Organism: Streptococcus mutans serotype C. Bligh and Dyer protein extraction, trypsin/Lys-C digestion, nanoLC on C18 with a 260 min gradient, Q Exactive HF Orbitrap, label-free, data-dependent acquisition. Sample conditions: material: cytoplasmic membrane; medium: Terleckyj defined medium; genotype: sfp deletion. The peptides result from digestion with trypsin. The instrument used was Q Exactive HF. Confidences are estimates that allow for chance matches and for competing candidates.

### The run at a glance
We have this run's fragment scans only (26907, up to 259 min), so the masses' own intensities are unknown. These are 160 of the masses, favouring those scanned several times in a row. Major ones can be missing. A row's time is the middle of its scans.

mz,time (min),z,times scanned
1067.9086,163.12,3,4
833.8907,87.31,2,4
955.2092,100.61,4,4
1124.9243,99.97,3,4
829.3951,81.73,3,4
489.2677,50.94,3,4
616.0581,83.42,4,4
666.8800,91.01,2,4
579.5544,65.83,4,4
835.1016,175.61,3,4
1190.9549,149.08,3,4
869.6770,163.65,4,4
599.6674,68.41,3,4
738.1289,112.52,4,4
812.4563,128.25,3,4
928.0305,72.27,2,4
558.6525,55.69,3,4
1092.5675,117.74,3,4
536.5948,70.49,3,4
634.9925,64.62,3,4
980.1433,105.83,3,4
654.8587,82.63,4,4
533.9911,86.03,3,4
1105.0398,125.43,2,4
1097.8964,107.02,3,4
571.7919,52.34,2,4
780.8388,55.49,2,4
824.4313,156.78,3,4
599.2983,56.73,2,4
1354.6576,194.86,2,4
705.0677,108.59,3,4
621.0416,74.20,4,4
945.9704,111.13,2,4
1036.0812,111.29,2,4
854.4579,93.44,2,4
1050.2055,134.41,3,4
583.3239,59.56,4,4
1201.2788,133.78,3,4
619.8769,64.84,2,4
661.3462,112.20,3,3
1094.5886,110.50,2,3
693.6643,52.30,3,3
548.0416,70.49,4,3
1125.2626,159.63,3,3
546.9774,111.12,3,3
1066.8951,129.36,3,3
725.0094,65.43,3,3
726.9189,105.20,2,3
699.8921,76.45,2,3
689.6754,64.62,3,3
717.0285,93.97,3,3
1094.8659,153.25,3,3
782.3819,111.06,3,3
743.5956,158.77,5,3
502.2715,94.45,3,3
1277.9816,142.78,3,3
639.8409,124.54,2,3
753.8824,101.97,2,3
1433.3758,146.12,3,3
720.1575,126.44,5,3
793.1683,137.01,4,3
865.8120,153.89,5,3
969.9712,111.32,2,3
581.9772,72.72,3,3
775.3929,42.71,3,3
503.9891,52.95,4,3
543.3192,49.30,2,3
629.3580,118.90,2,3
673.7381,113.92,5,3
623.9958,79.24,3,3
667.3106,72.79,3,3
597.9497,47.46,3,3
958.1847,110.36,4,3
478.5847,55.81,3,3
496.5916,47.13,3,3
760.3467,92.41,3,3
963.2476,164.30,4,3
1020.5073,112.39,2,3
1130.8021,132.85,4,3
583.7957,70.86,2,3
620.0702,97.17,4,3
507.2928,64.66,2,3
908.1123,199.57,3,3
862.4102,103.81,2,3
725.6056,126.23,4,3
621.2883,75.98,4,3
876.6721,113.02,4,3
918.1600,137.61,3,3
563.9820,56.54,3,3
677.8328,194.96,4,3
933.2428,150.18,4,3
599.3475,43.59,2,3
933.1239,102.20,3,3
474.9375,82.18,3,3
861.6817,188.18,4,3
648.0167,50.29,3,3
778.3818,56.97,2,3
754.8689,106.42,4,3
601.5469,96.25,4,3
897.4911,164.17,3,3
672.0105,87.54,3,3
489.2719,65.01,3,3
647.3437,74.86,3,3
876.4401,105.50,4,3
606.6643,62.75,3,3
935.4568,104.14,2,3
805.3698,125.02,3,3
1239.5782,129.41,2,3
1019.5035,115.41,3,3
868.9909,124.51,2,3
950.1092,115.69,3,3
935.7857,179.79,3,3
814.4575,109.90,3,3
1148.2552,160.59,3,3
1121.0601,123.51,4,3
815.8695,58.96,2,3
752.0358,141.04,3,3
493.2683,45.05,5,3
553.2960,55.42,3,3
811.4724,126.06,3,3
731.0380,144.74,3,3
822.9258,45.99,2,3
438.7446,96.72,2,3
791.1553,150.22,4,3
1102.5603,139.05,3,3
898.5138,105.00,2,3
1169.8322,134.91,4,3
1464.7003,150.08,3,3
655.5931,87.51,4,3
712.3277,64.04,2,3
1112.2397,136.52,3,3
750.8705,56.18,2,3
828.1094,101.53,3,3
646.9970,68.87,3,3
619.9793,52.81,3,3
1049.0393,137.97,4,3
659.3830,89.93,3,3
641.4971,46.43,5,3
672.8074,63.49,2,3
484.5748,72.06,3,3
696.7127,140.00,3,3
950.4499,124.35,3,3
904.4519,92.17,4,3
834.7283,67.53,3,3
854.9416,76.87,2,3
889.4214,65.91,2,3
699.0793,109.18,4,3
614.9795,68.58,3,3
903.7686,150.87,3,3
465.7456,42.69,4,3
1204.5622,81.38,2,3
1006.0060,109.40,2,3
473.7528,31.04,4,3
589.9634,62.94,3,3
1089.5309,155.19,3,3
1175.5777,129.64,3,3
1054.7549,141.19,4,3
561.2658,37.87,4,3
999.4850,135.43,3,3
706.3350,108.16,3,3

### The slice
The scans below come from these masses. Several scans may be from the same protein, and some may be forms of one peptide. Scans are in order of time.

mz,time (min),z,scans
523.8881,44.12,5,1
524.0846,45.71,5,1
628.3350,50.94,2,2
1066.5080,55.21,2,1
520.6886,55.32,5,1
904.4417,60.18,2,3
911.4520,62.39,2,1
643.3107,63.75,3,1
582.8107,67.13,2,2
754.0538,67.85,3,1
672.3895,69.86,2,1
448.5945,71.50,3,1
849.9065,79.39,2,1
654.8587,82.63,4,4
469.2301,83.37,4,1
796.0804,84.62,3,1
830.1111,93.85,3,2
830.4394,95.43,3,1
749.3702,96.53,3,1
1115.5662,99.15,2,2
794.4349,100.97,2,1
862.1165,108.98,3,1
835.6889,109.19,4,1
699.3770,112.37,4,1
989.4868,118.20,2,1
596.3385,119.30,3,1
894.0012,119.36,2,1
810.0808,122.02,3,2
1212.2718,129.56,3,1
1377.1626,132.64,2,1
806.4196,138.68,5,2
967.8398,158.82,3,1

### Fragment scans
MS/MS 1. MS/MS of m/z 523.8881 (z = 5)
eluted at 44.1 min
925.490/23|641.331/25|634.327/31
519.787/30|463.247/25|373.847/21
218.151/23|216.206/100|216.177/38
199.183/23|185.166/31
Possible identities:
- IVKDNQIHM(ox)ANLAIIGGHSVNGVAK (prob. 0.60)
- other (prob. 0.40)
Protein: Alpha-1,4 glucan phosphorylase (IGS65_001035, A0AAX1K3M9), if the peptide is right
Peaks accounted for: 185.166 = a2 | 519.787 = y11^2+ | 463.247 = y10^2+ | 218.151 = y2 | 925.490 = y10

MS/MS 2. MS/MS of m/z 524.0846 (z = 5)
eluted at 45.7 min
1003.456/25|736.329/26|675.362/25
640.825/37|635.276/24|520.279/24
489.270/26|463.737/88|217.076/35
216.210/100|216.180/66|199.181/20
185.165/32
Possible identities:
- IVKDNQIHM(ox)ANLAIIGGHSVN(deam)GVAK (prob. 0.55)
- other (prob. 0.45)
Protein: Alpha-1,4 glucan phosphorylase (IGS65_001035, A0AAX1K3M9), if the peptide is right
Peaks accounted for: 463.737 = y10^2+ | 640.825 = b11^2+ | 185.165 = a2 | 489.270 = y5 | 675.362 = y7 | 520.279 = y11^2+

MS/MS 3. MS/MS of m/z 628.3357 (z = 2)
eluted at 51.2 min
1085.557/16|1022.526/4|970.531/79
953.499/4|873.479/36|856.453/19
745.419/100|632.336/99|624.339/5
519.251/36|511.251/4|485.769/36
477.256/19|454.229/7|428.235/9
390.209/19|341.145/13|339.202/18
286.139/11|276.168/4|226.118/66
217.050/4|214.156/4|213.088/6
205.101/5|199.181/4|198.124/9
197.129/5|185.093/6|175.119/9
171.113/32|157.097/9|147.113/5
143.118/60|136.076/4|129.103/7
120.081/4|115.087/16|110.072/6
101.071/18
Possible identities:
- GIDPQIIENTR (prob. 0.99)
Protein: Alpha-1,4 glucan phosphorylase (IGS65_001035, A0AAX1K3M9)
Peaks accounted for: 745.419 = y6 | 632.336 = y5 | 970.531 = y8 | 226.118 = PQ internal | 143.118 = a2 | 873.479 = y7 | 519.251 = y4 | 485.769 = y8^2+ | 171.113 = b2 | 856.453 = y7-NH3 | 390.209 = y3 | 477.256 = y8-NH3^2+ | 101.071 = Imm-Q | 339.202 = PQI internal | 1085.557 = y9 | 341.145 = DPQ internal | 286.139 = b3 | 175.119 = y1 | 198.124 = PQ-CO internal | 428.235 = y7-H2O^2+ | 454.229 = IDPQ internal | 213.088 = DP internal | 185.093 = DP-CO internal | 624.339 = b6 | 276.168 = y2 | 511.251 = b5 | 953.499 = y8-NH3

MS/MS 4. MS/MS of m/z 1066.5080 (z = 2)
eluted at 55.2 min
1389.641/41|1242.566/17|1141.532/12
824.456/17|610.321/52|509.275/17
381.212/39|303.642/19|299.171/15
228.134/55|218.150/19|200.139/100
Possible identities:
- NIANSDKFTSDDTITQYAK (prob. 0.99)
Protein: Alpha-1,4 glucan phosphorylase (IGS65_001035, A0AAX1K3M9)
Peaks accounted for: 200.139 = a2 | 228.134 = b2 | 610.321 = y5 | 1389.641 = y12 | 381.212 = y3 | 218.150 = y2 | 1242.566 = y11 | 509.275 = y4 | 824.456 = y7 | 299.171 = b3 | 1141.532 = y10

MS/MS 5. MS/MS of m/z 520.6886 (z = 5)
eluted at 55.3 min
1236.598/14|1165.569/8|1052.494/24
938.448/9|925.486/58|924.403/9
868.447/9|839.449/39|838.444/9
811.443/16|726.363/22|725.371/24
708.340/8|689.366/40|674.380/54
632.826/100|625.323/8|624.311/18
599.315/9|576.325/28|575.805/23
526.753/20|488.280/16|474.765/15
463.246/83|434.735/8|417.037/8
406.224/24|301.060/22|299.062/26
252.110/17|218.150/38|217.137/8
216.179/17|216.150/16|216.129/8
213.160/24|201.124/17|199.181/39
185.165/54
Possible identities:
- IVKDNQIHMANLAIIGGHSVNGVAK (prob. 0.99)
Protein: Alpha-1,4 glucan phosphorylase (IGS65_001035, A0AAX1K3M9)
Peaks accounted for: 632.826 = b11^2+ | 463.246 = y10^2+ | 925.486 = y10 | 674.380 = y7 | 185.165 = a2 | 689.366 = b12^2+ | 218.150 = y2 | 576.325 = y12^2+ | 213.160 = b2 | 406.224 = y8^2+ | 575.805 = b10^2+ | 624.311 = b11-NH3^2+ | 252.110 = GGH internal | 201.124 = y2-NH3 | 811.443 = y8 | 488.280 = y5 | 474.765 = b8^2+ | 434.735 = y9^2+

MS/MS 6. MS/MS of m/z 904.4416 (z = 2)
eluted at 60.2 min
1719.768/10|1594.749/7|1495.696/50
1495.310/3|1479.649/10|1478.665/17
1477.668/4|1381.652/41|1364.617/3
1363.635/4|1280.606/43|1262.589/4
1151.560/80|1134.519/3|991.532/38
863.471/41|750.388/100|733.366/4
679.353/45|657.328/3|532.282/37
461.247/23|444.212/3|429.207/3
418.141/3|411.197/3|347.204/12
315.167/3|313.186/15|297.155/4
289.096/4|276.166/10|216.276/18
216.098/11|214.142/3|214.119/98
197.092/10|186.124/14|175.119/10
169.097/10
Possible identities:
- VNVNTEC(cam)QIAFANATR (prob. 0.99)
Protein: Fructose-bisphosphate aldolase (fbaA, Q8DWG0)
Peaks accounted for: 750.388 = y7 | 214.119 = b2 | 1151.560 = y10 | 1495.696 = y13 | 679.353 = y6 | 1280.606 = y11 | 1381.652 = y12 | 863.471 = y8 | 991.532 = y9 | 532.282 = y5 | 461.247 = y4 | 1478.665 = y13-NH3 | 313.186 = b3 | 186.124 = a2 | 347.204 = y3 | 216.098 = NT internal | 197.092 = b2-NH3 | 175.119 = y1 | 276.166 = y2 | 1262.589 = y11-H2O | 733.366 = y7-NH3 | 1363.635 = y12-H2O | 297.155 = VNT-H2O internal | 289.096 = C(cam)Q internal | 444.212 = VNTE internal | 429.207 = NVNT internal | 315.167 = VNT internal | 1364.617 = y12-NH3 | 418.141 = EC(cam)Q internal

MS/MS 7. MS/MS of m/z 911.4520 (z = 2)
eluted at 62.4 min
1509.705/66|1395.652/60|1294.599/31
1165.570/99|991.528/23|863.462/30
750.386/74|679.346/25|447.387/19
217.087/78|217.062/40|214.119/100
Compared with scan 6, the neutral mass is about 14.02 Da heavier. Recurring here: scan 6's b2, y6, y7, y8 and y9. Shifted by that mass: scan 6's y10 to 1165.570, y11 to 1294.599, y12 to 1395.652, y13 to 1509.705.
Possible identities:
- VNVNTEC(pam)QIAFANATR (prob. 0.90)
Protein: Fructose-bisphosphate aldolase (fbaA, Q8DWG0)
Peaks accounted for: 214.119 = b2 | 1165.570 = y10 | 750.386 = y7 | 1509.705 = y13 | 1395.652 = y12 | 1294.599 = y11 | 863.462 = y8 | 679.346 = y6 | 991.528 = y9

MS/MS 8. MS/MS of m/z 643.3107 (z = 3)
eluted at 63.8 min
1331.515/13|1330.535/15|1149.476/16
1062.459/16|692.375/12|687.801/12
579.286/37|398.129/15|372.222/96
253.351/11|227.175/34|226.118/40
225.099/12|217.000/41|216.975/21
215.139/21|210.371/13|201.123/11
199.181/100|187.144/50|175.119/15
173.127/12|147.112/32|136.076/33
Possible identities:
- LLTINSHSWMEEDPQK (prob. 0.90)
Protein: Endonuclease/exonuclease/phosphatase family protein (IGS65_007025, A0AAX1K1B4)
Peaks accounted for: 199.181 = a2 | 372.222 = y3 | 187.144 = LT-CO internal | 226.118 = PQ internal | 227.175 = b2 | 147.112 = y1 | 215.139 = LT internal | 1062.459 = y8 | 1149.476 = y9

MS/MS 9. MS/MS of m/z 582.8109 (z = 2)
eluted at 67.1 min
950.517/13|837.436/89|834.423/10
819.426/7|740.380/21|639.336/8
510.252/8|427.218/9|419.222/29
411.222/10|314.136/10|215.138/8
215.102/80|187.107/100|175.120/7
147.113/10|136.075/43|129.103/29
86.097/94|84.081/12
Possible identities:
- DVLPTDLTYK (prob. 0.99)
Protein: Homoserine kinase (thrB, Q8DUG4)
Peaks accounted for: 187.107 = a2 | 86.097 = Imm-L/I | 837.436 = y7 | 215.102 = b2 | 136.075 = Imm-Y | 129.103 = y1-H2O | 419.222 = y7^2+ | 740.380 = y6 | 950.517 = y8 | 84.081 = Imm-K-NH3 | 314.136 = PTD internal | 147.113 = y1 | 411.222 = y3 | 427.218 = LPTD internal | 215.138 = LT internal | 639.336 = y5 | 819.426 = y7-H2O

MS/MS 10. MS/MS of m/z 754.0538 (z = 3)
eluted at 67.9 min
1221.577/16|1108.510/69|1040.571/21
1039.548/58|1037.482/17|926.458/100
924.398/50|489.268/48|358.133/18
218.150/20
Possible identities:
- DNQIHMANLAIIGGHSVN(deam)GVAK (prob. 0.85)
- other (prob. 0.15)
Protein: Alpha-1,4 glucan phosphorylase (IGS65_001035, A0AAX1K3M9)
Peaks accounted for: 926.458 = y10 | 1108.510 = b10 | 1039.548 = y11 | 924.398 = b8 | 489.268 = y5 | 218.150 = y2 | 358.133 = b3 | 1037.482 = b9

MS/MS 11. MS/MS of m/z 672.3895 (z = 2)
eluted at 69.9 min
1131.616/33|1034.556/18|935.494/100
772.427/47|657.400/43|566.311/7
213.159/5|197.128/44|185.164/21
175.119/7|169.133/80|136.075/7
Possible identities:
- IVPVYDGAQILR (prob. 0.99)
Protein: Alpha-1,4 glucan phosphorylase (IGS65_001035, A0AAX1K3M9)
Peaks accounted for: 935.494 = y8 | 169.133 = VP-CO internal | 772.427 = y7 | 197.128 = VP internal | 657.400 = y6 | 1131.616 = y10 | 185.164 = a2 | 1034.556 = y9 | 566.311 = y10^2+ | 175.119 = y1 | 136.075 = Imm-Y | 213.159 = b2

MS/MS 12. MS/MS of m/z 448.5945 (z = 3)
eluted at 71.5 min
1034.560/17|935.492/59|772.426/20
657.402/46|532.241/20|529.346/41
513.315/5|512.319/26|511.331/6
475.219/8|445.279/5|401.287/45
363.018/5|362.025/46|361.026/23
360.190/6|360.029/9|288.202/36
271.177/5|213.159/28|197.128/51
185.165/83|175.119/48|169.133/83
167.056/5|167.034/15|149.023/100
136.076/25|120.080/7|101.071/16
Same neutral mass as scan 11, in a different charge state, but 2 min later. The peaks in common include that scan's b2, y1, y6, y7, y8 and y9.
Possible identities:
- IVPVYDGAQILR (prob. 0.99)
Protein: Alpha-1,4 glucan phosphorylase (IGS65_001035, A0AAX1K3M9)
Peaks accounted for: 185.165 = a2 | 169.133 = VP-CO internal | 935.492 = y8 | 197.128 = VP internal | 175.119 = y1 | 657.402 = y6 | 401.287 = y3 | 529.346 = y4 | 288.202 = y2 | 213.159 = b2 | 512.319 = y4-NH3 | 136.076 = Imm-Y | 772.426 = y7 | 532.241 = PVYDG internal | 1034.560 = y9 | 101.071 = Imm-Q | 475.219 = PVYD internal | 360.190 = PVY internal | 511.331 = y4-H2O | 271.177 = y2-NH3

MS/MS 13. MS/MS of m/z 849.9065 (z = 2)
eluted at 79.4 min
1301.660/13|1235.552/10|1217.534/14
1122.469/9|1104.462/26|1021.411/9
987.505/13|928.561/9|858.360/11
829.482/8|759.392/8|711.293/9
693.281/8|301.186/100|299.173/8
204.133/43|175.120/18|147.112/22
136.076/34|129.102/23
Possible identities:
- EDTLHDFYTLYPGK (prob. 0.99)
Protein: Alpha-1,4 glucan phosphorylase (IGS65_001035, A0AAX1K3M9)
Peaks accounted for: 301.186 = y3 | 204.133 = y2 | 136.076 = Imm-Y | 1104.462 = b9-H2O | 129.102 = y1-H2O | 147.112 = y1 | 1217.534 = b10-H2O | 858.360 = b7 | 1235.552 = b10 | 711.293 = b6 | 1122.469 = b9 | 693.281 = b6-H2O

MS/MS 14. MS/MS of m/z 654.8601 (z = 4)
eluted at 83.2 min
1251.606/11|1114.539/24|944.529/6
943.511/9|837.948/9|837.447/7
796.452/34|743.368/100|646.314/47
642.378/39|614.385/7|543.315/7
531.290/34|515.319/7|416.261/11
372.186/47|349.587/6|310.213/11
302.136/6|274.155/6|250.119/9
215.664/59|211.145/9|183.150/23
Possible identities:
- KLTEAVPGFPIVLHGGSGIPDDQIR (prob. 0.90)
Protein: Fructose-bisphosphate aldolase (fbaA, Q8DWG0)
Peaks accounted for: 743.368 = y6 | 372.186 = y6^2+ | 646.314 = y5 | 642.378 = b6 | 796.452 = b8 | 531.290 = y4 | 1114.539 = y11 | 183.150 = PI-CO internal | 310.213 = PIV internal | 416.261 = y3 | 1251.606 = y12 | 211.145 = PI internal | 837.948 = y16^2+ isotope | 943.511 = b9 | 543.315 = b5 | 614.385 = a6 | 515.319 = a5 | 837.447 = y16^2+ | 302.136 = TEA internal

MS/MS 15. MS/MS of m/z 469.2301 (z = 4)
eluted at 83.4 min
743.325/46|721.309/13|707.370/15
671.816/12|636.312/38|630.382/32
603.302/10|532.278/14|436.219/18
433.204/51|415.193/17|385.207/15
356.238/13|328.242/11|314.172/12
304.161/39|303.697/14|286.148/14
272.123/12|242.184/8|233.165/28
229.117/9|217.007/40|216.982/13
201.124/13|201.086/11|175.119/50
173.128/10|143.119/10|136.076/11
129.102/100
Possible identities:
- FLKPGFEAITEAVEER plus a calcium ion in place of two protons (+37.947 Da), site not determined (prob. 0.40)
- other (prob. 0.60)
Protein: Fructose-bisphosphate aldolase (fbaA, Q8DWG0), if the peptide is right
Peaks accounted for: 433.204 = y3 | 175.119 = y1 | 743.325 = y13^2+ | 304.161 = y2 | 636.312 = b11^2+ | 233.165 = a2 | 415.193 = y3-H2O | 532.278 = y4 | 286.148 = y2-H2O | 201.124 = VE-CO internal | 671.816 = b12^2+ | 201.086 = EA internal | 603.302 = y5 | 229.117 = VE internal | 242.184 = LK internal

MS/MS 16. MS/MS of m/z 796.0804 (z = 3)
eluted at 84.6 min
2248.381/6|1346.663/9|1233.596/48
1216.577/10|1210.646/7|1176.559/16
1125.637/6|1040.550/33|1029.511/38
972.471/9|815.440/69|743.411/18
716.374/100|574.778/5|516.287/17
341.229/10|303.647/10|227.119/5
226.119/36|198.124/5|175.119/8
Possible identities:
- RAIPYDVPQIGFGNDNINNLR (prob. 0.99)
Protein: Alpha-1,4 glucan phosphorylase (IGS65_001035, A0AAX1K3M9)
Peaks accounted for: 716.374 = b6 | 815.440 = b7 | 1233.596 = y11 | 1029.511 = y9 | 226.119 = PQ internal | 1040.550 = b9 | 743.411 = y6 | 516.287 = y4 | 1176.559 = y10 | 1216.577 = y11-NH3 | 341.229 = b3 | 972.471 = y8 | 1346.663 = y12 | 175.119 = y1 | 1210.646 = b11 | 198.124 = PQ-CO internal

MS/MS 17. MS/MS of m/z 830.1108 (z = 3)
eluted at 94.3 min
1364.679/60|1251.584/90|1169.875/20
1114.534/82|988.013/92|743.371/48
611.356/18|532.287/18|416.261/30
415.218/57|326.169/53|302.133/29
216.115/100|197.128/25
Against scan 14, the neutral mass is about 128.10 Da lighter. Shared peaks include scan 14's y3, y6, y11 and y12. Moved by the same mass: scan 14's b5 to 415.218 (b4 here).
Possible identities:
- LTEAVPGFPIVLHGGSGIPDDQIR (prob. 0.90)
Protein: Fructose-bisphosphate aldolase (fbaA, Q8DWG0)
Peaks accounted for: 988.013 = y19^2+ | 1251.584 = y12 | 1114.534 = y11 | 1364.679 = y13 | 415.218 = b4 | 326.169 = b3-H2O | 743.371 = y6 | 416.261 = y3 | 302.133 = TEA internal | 197.128 = b2-H2O

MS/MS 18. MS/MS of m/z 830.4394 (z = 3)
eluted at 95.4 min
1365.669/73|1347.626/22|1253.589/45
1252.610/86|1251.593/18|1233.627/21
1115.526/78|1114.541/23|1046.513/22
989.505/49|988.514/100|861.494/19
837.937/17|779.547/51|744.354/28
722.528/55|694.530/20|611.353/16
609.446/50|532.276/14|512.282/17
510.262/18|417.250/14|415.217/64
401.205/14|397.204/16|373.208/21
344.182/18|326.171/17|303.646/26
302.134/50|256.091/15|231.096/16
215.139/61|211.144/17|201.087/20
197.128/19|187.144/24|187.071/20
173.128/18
Against scan 17, the neutral mass is about 0.99 Da heavier. Recurring here: that scan's b4. Moved by the same mass, divided by the ion's charge: that scan's y3 to 417.250, y6 to 744.354, y11 to 1115.526, y13 to 1365.669, y19^2+ to 988.514.
Possible identities:
- LTEAVPGFPIVLHGGSGIPDDQ(deam)IR (prob. 0.85)
- other (prob. 0.15)
Protein: Fructose-bisphosphate aldolase (fbaA, Q8DWG0)
Peaks accounted for: 988.514 = y19^2+ | 1252.610 = y12 | 1115.526 = y11 | 1365.669 = y13 | 415.217 = b4 | 215.139 = b2 | 302.134 = TEA internal | 744.354 = y6 | 187.144 = a2 | 201.087 = EA internal | 197.128 = b2-H2O | 344.182 = b3 | 326.171 = b3-H2O | 512.282 = PGFPI internal | 211.144 = PI internal | 837.937 = y16^2+ | 611.353 = PGFPIV internal | 397.204 = b4-H2O | 231.096 = TE internal | 401.205 = TEAV internal | 417.250 = y3 | 532.276 = y4

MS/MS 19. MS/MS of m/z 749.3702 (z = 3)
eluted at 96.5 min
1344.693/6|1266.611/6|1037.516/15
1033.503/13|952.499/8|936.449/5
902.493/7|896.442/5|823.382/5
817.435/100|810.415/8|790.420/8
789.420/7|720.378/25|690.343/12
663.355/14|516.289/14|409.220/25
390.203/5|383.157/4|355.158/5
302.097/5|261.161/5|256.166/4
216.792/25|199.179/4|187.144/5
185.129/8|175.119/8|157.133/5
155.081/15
Possible identities:
- LAAAFM(ox)DSLATTGYPGFGNGLR (prob. 0.90)
Protein: Alpha-1,4 glucan phosphorylase (IGS65_001035, A0AAX1K3M9)
Peaks accounted for: 817.435 = y8 | 720.378 = y7 | 409.220 = y8^2+ | 155.081 = PG internal | 1037.516 = y10 | 516.289 = y5 | 663.355 = y6 | 175.119 = y1 | 185.129 = b2 | 1266.611 = b13 | 936.449 = b9 | 157.133 = a2 | 256.166 = b3

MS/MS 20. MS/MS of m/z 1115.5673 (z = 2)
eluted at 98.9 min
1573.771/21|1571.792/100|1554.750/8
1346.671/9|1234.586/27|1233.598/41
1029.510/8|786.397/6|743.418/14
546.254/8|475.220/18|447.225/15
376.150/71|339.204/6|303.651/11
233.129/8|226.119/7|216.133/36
Relative to scan 16, the neutral mass is about 156.10 Da lighter. Recurring here: that scan's y6, y9, y11 and y12.
Possible identities:
- AIPYDVPQIGFGNDNINNLR (prob. 0.90)
Protein: Alpha-1,4 glucan phosphorylase (IGS65_001035, A0AAX1K3M9)
Peaks accounted for: 1571.792 = y14 | 376.150 = PYD internal | 1233.598 = y11 | 475.220 = PYDV internal | 743.418 = y6 | 1346.671 = y12 | 1029.510 = y9 | 1554.750 = y14-NH3 | 226.119 = PQ internal | 786.397 = y14^2+ | 339.204 = PQI internal

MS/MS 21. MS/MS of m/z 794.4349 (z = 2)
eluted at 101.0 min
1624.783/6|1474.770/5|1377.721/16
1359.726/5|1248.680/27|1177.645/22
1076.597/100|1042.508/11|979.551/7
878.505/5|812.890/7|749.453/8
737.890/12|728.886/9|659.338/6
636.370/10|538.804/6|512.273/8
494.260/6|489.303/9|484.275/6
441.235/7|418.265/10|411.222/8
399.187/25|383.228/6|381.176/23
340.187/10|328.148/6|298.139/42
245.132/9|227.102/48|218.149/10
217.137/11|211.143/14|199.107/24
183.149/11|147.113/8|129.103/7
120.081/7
Possible identities:
- IPEATPTELFASLAK (prob. 0.99)
Protein: Alpha-1,4 glucan phosphorylase (IGS65_001035, A0AAX1K3M9)
Peaks accounted for: 1076.597 = y10 | 227.102 = PE internal | 298.139 = PEA internal | 1248.680 = y12 | 399.187 = PEAT internal | 199.107 = TP internal | 1177.645 = y11 | 1377.721 = y13 | 211.143 = b2 | 737.890 = y14^2+ | 183.149 = a2 | 636.370 = y6 | 418.265 = y4 | 218.149 = y2 | 340.187 = b3 | 489.303 = y5 | 728.886 = y14-H2O^2+ | 411.222 = b4 | 749.453 = y7 | 147.113 = y1 | 512.273 = b5 | 441.235 = PTEL internal | 979.551 = y9 | 129.103 = y1-H2O | 120.081 = Imm-F | 659.338 = PTELFA internal | 484.275 = a5 | 328.148 = PTE internal | 383.228 = a4 | 494.260 = b5-H2O | 538.804 = y10^2+ | 1474.770 = y14 | 1359.726 = y13-H2O | 878.505 = y8

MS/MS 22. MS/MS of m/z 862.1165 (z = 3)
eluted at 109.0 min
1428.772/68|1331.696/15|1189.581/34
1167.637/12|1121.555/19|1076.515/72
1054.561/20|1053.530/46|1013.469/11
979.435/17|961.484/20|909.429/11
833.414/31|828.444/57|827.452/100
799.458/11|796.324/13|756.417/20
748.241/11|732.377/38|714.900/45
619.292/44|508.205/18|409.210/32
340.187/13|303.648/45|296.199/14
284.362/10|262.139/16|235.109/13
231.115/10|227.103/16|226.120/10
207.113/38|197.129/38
Possible identities:
- RWTQIAAPELSAALDQTIGNSWR (prob. 0.99)
Protein: Alpha-1,4 glucan phosphorylase (IGS65_001035, A0AAX1K3M9)
Peaks accounted for: 827.452 = b7 | 1076.515 = y9 | 1053.530 = b9 | 619.292 = y5 | 732.377 = y6 | 1189.581 = y10 | 833.414 = y7 | 756.417 = b6 | 961.484 = y8 | 1121.555 = y21^2+ | 227.103 = PE internal | 1331.696 = y12 | 340.187 = PEL internal | 799.458 = a7

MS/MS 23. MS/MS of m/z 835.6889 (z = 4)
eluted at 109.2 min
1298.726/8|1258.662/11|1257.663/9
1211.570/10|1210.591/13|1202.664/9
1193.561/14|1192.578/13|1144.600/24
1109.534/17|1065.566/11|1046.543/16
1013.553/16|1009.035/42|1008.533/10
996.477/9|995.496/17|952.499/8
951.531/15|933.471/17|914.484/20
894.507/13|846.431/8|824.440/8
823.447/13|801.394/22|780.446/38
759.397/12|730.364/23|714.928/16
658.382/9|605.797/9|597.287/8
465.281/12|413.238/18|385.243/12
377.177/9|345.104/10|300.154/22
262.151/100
Possible identities: unknown

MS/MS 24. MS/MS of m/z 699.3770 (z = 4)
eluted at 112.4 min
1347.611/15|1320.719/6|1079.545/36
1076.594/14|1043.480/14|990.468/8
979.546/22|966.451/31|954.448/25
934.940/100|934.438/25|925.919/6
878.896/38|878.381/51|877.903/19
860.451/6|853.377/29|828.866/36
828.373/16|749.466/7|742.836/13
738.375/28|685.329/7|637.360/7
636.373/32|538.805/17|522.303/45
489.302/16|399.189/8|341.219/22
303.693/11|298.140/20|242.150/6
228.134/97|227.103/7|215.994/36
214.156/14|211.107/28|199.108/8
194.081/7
Relative to scan 21, the neutral mass is about 1206.62 Da heavier. Recurring here: scan 21's y5, y6, y7, y9, y10 and y10^2+.
Possible identities:
- DTLHEEQLIKIPEATPTELFASLAK (prob. 0.90)
Protein: Alpha-1,4 glucan phosphorylase (IGS65_001035, A0AAX1K3M9)
Peaks accounted for: 1079.545 = b9 | 636.373 = y6 | 966.451 = b8 | 853.377 = b7 | 979.546 = y9 | 298.140 = PEA internal | 538.805 = y10^2+ | 489.302 = y5 | 1076.594 = y10 | 399.189 = PEAT internal | 749.466 = y7 | 1320.719 = b11

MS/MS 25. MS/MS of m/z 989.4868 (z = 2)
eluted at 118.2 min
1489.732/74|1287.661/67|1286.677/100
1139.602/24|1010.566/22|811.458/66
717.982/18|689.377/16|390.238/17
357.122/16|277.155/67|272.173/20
Possible identities:
- EMNFGIFEAQPESLLPR (prob. 0.90)
Protein: Histidine phosphatase family protein (IGS65_002735, A0AAX1K3P8)
Peaks accounted for: 1286.677 = y11 | 1139.602 = y10 | 1010.566 = y9 | 272.173 = y2 | 357.122 = b3-H2O

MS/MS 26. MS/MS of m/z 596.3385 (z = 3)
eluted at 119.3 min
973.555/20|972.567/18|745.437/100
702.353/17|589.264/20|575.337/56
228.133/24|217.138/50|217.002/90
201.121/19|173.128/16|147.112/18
Possible identities:
- MLETNLLNLGILDTVK (prob. 0.90)
Protein: Alpha-1,4 glucan phosphorylase (IGS65_001035, A0AAX1K3M9)
Peaks accounted for: 745.437 = y7 | 575.337 = y5 | 217.138 = a2 | 228.133 = NL internal | 589.264 = b5 | 201.121 = TV internal | 972.567 = y9 | 147.112 = y1 | 702.353 = b6 | 173.128 = TV-CO internal

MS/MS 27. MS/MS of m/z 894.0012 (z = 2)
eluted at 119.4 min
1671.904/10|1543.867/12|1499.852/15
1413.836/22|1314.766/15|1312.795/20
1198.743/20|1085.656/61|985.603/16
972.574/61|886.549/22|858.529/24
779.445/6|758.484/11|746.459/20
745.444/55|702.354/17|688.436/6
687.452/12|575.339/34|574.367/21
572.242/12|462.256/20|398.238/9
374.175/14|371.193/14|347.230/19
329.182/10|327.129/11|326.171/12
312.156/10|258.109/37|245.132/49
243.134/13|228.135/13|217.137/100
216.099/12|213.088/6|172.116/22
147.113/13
Same neutral mass as scan 26, at another charge and at about the same time. The peaks in common include that scan's b6, y1, y5, y7 and y9.
Possible identities:
- MLETNLLNLGILDTVK (prob. 0.99)
Protein: Alpha-1,4 glucan phosphorylase (IGS65_001035, A0AAX1K3M9)
Peaks accounted for: 217.137 = a2 | 972.574 = y9 | 1085.656 = y10 | 745.444 = y7 | 245.132 = b2 | 575.339 = y5 | 858.529 = y8 | 1413.836 = y13 | 1312.795 = y12 | 462.256 = y4 | 1198.743 = y11 | 347.230 = y3 | 702.354 = b6 | 374.175 = b3 | 147.113 = y1 | 228.135 = NL internal | 243.134 = LE internal | 572.242 = b5-NH3 | 216.099 = TN internal | 329.182 = TNL internal | 398.238 = LNLG internal

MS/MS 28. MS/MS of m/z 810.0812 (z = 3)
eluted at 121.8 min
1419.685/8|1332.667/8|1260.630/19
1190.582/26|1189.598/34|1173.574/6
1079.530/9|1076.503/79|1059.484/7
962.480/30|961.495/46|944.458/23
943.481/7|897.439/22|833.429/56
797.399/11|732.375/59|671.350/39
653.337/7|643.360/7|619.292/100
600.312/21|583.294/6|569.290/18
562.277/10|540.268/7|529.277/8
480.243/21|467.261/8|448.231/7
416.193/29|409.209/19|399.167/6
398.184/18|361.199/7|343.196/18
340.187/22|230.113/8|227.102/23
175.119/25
Compared with scan 22, the neutral mass is about 156.11 Da lighter. Shared peaks include scan 22's y5, y6, y7, y8, y9 and y10. Moved by the same mass: scan 22's b6 to 600.312 (b5 here), b7 to 671.350 (b6 here), b9 to 897.439 (b8 here).
Possible identities:
- WTQIAAPELSAALDQTIGNSWR (prob. 0.99)
Protein: Alpha-1,4 glucan phosphorylase (IGS65_001035, A0AAX1K3M9)
Peaks accounted for: 619.292 = y5 | 1076.503 = y9 | 732.375 = y6 | 833.429 = y7 | 961.495 = y8 | 671.350 = b6 | 1189.598 = y10 | 416.193 = b3 | 175.119 = y1 | 227.102 = PE internal | 944.458 = y8-NH3 | 897.439 = b8 | 340.187 = PEL internal | 600.312 = b5 | 1260.630 = y11 | 343.196 = TQI internal | 569.290 = PELSAA internal | 398.184 = b3-H2O | 562.277 = y4 | 230.113 = TQ internal | 529.277 = b4 | 361.199 = y2 | 643.360 = a6 | 448.231 = y3 | 653.337 = b6-H2O | 1059.484 = y9-NH3 | 943.481 = y8-H2O | 399.167 = b3-NH3 | 583.294 = b5-NH3

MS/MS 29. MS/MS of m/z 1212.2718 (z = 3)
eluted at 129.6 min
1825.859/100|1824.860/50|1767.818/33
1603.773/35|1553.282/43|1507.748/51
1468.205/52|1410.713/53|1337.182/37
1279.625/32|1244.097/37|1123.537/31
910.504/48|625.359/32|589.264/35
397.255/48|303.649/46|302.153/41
Possible identities:
- AMVETGIDFLAAGIGNIHGPYPANWEGLDLDHLK (prob. 0.90)
Protein: Fructose-bisphosphate aldolase (fbaA, Q8DWG0)
Peaks accounted for: 1825.859 = y16 isotope | 1410.713 = y12 | 1507.748 = y13 | 1824.860 = y16 | 910.504 = y8 | 397.255 = y3 | 1553.282 = b30-H2O^2+ | 302.153 = b3 | 589.264 = b6 | 625.359 = y5 | 1279.625 = y24^2+ | 1123.537 = y20^2+

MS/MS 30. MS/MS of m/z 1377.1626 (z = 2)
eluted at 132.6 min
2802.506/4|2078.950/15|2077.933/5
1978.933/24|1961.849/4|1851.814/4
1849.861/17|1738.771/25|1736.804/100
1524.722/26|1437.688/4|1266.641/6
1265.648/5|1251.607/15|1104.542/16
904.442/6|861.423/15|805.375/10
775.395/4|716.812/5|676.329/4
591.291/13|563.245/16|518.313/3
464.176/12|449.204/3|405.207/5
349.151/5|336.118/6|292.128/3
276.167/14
Possible identities:
- IVDGYQVELPDSWFGSVGNVWETR (prob. 0.99)
Protein: Alpha-1,4 glucan phosphorylase (IGS65_001035, A0AAX1K3M9)
Peaks accounted for: 1736.804 = y15 | 1524.722 = y13 | 1978.933 = y17 | 1849.861 = y16 | 1104.542 = y10 | 861.423 = y7 | 1251.607 = y11 | 276.167 = y2 | 591.291 = y4 | 464.176 = DGYQ internal | 336.118 = DGY internal | 904.442 = b8 | 349.151 = GYQ internal | 405.207 = y3 | 1437.688 = y12 | 676.329 = b6 | 775.395 = b7 | 292.128 = YQ internal

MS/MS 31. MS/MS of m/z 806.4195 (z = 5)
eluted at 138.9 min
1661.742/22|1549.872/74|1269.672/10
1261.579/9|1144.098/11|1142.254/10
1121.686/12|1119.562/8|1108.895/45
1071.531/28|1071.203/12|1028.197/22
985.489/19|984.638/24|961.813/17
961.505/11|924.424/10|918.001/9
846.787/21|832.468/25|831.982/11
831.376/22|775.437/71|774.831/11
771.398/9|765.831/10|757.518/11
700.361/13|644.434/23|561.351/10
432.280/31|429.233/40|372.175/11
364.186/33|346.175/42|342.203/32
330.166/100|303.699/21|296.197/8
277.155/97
Possible identities:
- YLSIEVLEEAASWHISHDLGDIPSDEHNLLLVTALK (prob. 0.90)
Protein: Homoserine kinase (thrB, Q8DUG4)
Peaks accounted for: 330.166 = SIE internal | 277.155 = b2 | 1549.872 = y14 | 775.437 = y14^2+ | 346.175 = b3-H2O | 429.233 = SIEV internal | 364.186 = b3 | 342.203 = IEV internal | 432.280 = y4 | 984.638 = y9 | 644.434 = y6 | 1121.686 = y10 | 372.175 = LEE internal | 757.518 = y7 | 831.982 = y15^2+ | 1144.098 = y21^2+ | 561.351 = y10^2+ | 918.001 = y17^2+

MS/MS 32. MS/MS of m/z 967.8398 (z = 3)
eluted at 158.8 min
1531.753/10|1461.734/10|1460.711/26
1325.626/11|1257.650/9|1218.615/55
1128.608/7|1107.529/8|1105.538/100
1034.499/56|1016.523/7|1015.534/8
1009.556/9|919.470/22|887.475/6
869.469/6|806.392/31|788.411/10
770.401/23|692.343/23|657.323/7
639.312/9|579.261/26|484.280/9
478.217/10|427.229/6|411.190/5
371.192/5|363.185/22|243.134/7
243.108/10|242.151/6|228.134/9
Possible identities:
- GLGSSSSVIVAGIELANQLADLNLTDSEK (prob. 0.99)
Protein: Homoserine kinase (thrB, Q8DUG4)
Peaks accounted for: 1105.538 = y10 | 1034.499 = y9 | 1218.615 = y11 | 806.392 = y7 | 579.261 = y5 | 1460.711 = y13 | 770.401 = b9-H2O | 692.343 = y6 | 919.470 = y8 | 363.185 = y3 | 788.411 = b9 | 478.217 = y4 | 1531.753 = y14 | 243.108 = NQ internal | 1257.650 = b14 | 228.134 = b3 | 1015.534 = b12 | 657.323 = b8-H2O | 243.134 = IE internal | 1128.608 = b13 | 887.475 = b10 | 869.469 = b10-H2O | 427.229 = LANQ internal | 242.151 = QL internal | 371.192 = AGIE internal

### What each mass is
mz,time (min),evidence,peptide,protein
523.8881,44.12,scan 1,IVKDNQIHM(ox)ANLAIIGGHSVNGVAK (uncertain),"Alpha-1,4 glucan phosphorylase (A0AAX1K3M9), if the peptide is right"
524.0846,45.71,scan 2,IVKDNQIHM(ox)ANLAIIGGHSVN(deam)GVAK (uncertain),"Alpha-1,4 glucan phosphorylase (A0AAX1K3M9), if the peptide is right"
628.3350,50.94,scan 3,GIDPQIIENTR,"Alpha-1,4 glucan phosphorylase (A0AAX1K3M9)"
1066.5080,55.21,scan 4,NIANSDKFTSDDTITQYAK,"Alpha-1,4 glucan phosphorylase (A0AAX1K3M9)"
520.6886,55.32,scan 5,IVKDNQIHMANLAIIGGHSVNGVAK,"Alpha-1,4 glucan phosphorylase (A0AAX1K3M9)"
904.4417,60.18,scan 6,VNVNTEC(cam)QIAFANATR,fbaA
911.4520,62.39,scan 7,VNVNTEC(pam)QIAFANATR,fbaA
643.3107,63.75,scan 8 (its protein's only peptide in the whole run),LLTINSHSWMEEDPQK,Endonuclease/exonuclease/phosphatase family protein (A0AAX1K1B4) (rests on one peptide)
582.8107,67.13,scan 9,DVLPTDLTYK,thrB
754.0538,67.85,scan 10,DNQIHMANLAIIGGHSVN(deam)GVAK,"Alpha-1,4 glucan phosphorylase (A0AAX1K3M9)"
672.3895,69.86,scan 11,IVPVYDGAQILR,"Alpha-1,4 glucan phosphorylase (A0AAX1K3M9)"
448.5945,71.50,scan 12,IVPVYDGAQILR,"Alpha-1,4 glucan phosphorylase (A0AAX1K3M9)"
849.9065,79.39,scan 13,EDTLHDFYTLYPGK,"Alpha-1,4 glucan phosphorylase (A0AAX1K3M9)"
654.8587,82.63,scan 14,KLTEAVPGFPIVLHGGSGIPDDQIR,fbaA
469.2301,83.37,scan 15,"FLKPGFEAITEAVEER and a calcium ion in place of two protons (+37.947 Da), position not fixed by the fragments (only a guess)","fbaA, if the peptide is right"
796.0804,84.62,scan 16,RAIPYDVPQIGFGNDNINNLR,"Alpha-1,4 glucan phosphorylase (A0AAX1K3M9)"
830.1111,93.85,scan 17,LTEAVPGFPIVLHGGSGIPDDQIR,fbaA
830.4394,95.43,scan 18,LTEAVPGFPIVLHGGSGIPDDQ(deam)IR,fbaA
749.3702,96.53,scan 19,LAAAFM(ox)DSLATTGYPGFGNGLR,"Alpha-1,4 glucan phosphorylase (A0AAX1K3M9)"
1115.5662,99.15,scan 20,AIPYDVPQIGFGNDNINNLR,"Alpha-1,4 glucan phosphorylase (A0AAX1K3M9)"
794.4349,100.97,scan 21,IPEATPTELFASLAK,"Alpha-1,4 glucan phosphorylase (A0AAX1K3M9)"
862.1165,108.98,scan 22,RWTQIAAPELSAALDQTIGNSWR,"Alpha-1,4 glucan phosphorylase (A0AAX1K3M9)"
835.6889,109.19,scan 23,unlabelled,-
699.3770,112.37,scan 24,DTLHEEQLIKIPEATPTELFASLAK,"Alpha-1,4 glucan phosphorylase (A0AAX1K3M9)"
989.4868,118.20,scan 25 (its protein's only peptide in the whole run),EMNFGIFEAQPESLLPR,Histidine phosphatase family protein (A0AAX1K3P8) (rests on one peptide)
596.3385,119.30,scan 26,MLETNLLNLGILDTVK,"Alpha-1,4 glucan phosphorylase (A0AAX1K3M9)"
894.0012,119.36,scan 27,MLETNLLNLGILDTVK,"Alpha-1,4 glucan phosphorylase (A0AAX1K3M9)"
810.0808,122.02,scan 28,WTQIAAPELSAALDQTIGNSWR,"Alpha-1,4 glucan phosphorylase (A0AAX1K3M9)"
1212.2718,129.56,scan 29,AMVETGIDFLAAGIGNIHGPYPANWEGLDLDHLK,fbaA
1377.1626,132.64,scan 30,IVDGYQVELPDSWFGSVGNVWETR,"Alpha-1,4 glucan phosphorylase (A0AAX1K3M9)"
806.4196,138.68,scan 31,YLSIEVLEEAASWHISHDLGDIPSDEHNLLLVTALK,thrB
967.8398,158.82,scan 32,GLGSSSSVIVAGIELANQLADLNLTDSEK,thrB

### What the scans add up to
- Scans 3, 4, 5, 10, 11, 12, 13, 16, 19, 20, 21, 22, 24, 26, 27, 28 and 30: 15 peptides of Alpha-1,4 glucan phosphorylase (IGS65_001035, A0AAX1K3M9). These scans cover residues 14-38, 75-90, 120-141, 151-174, 198-229, 390-425, 433-446, 458-480 and 773-791 of its 798 residues. Scans 1 and 2 may belong here too.
- Scans 6, 7, 14, 17, 18 and 29: 4 peptides of Fructose-bisphosphate aldolase (fbaA, Q8DWG0). These scans cover residues 161-219 and 229-244 of its 293 residues. Scan 15 may belong here too.
- Scans 9, 31 and 32: 3 peptides of Homoserine kinase (thrB, Q8DUG4). These scans cover residues 26-61, 82-110 and 170-179 of its 288 residues.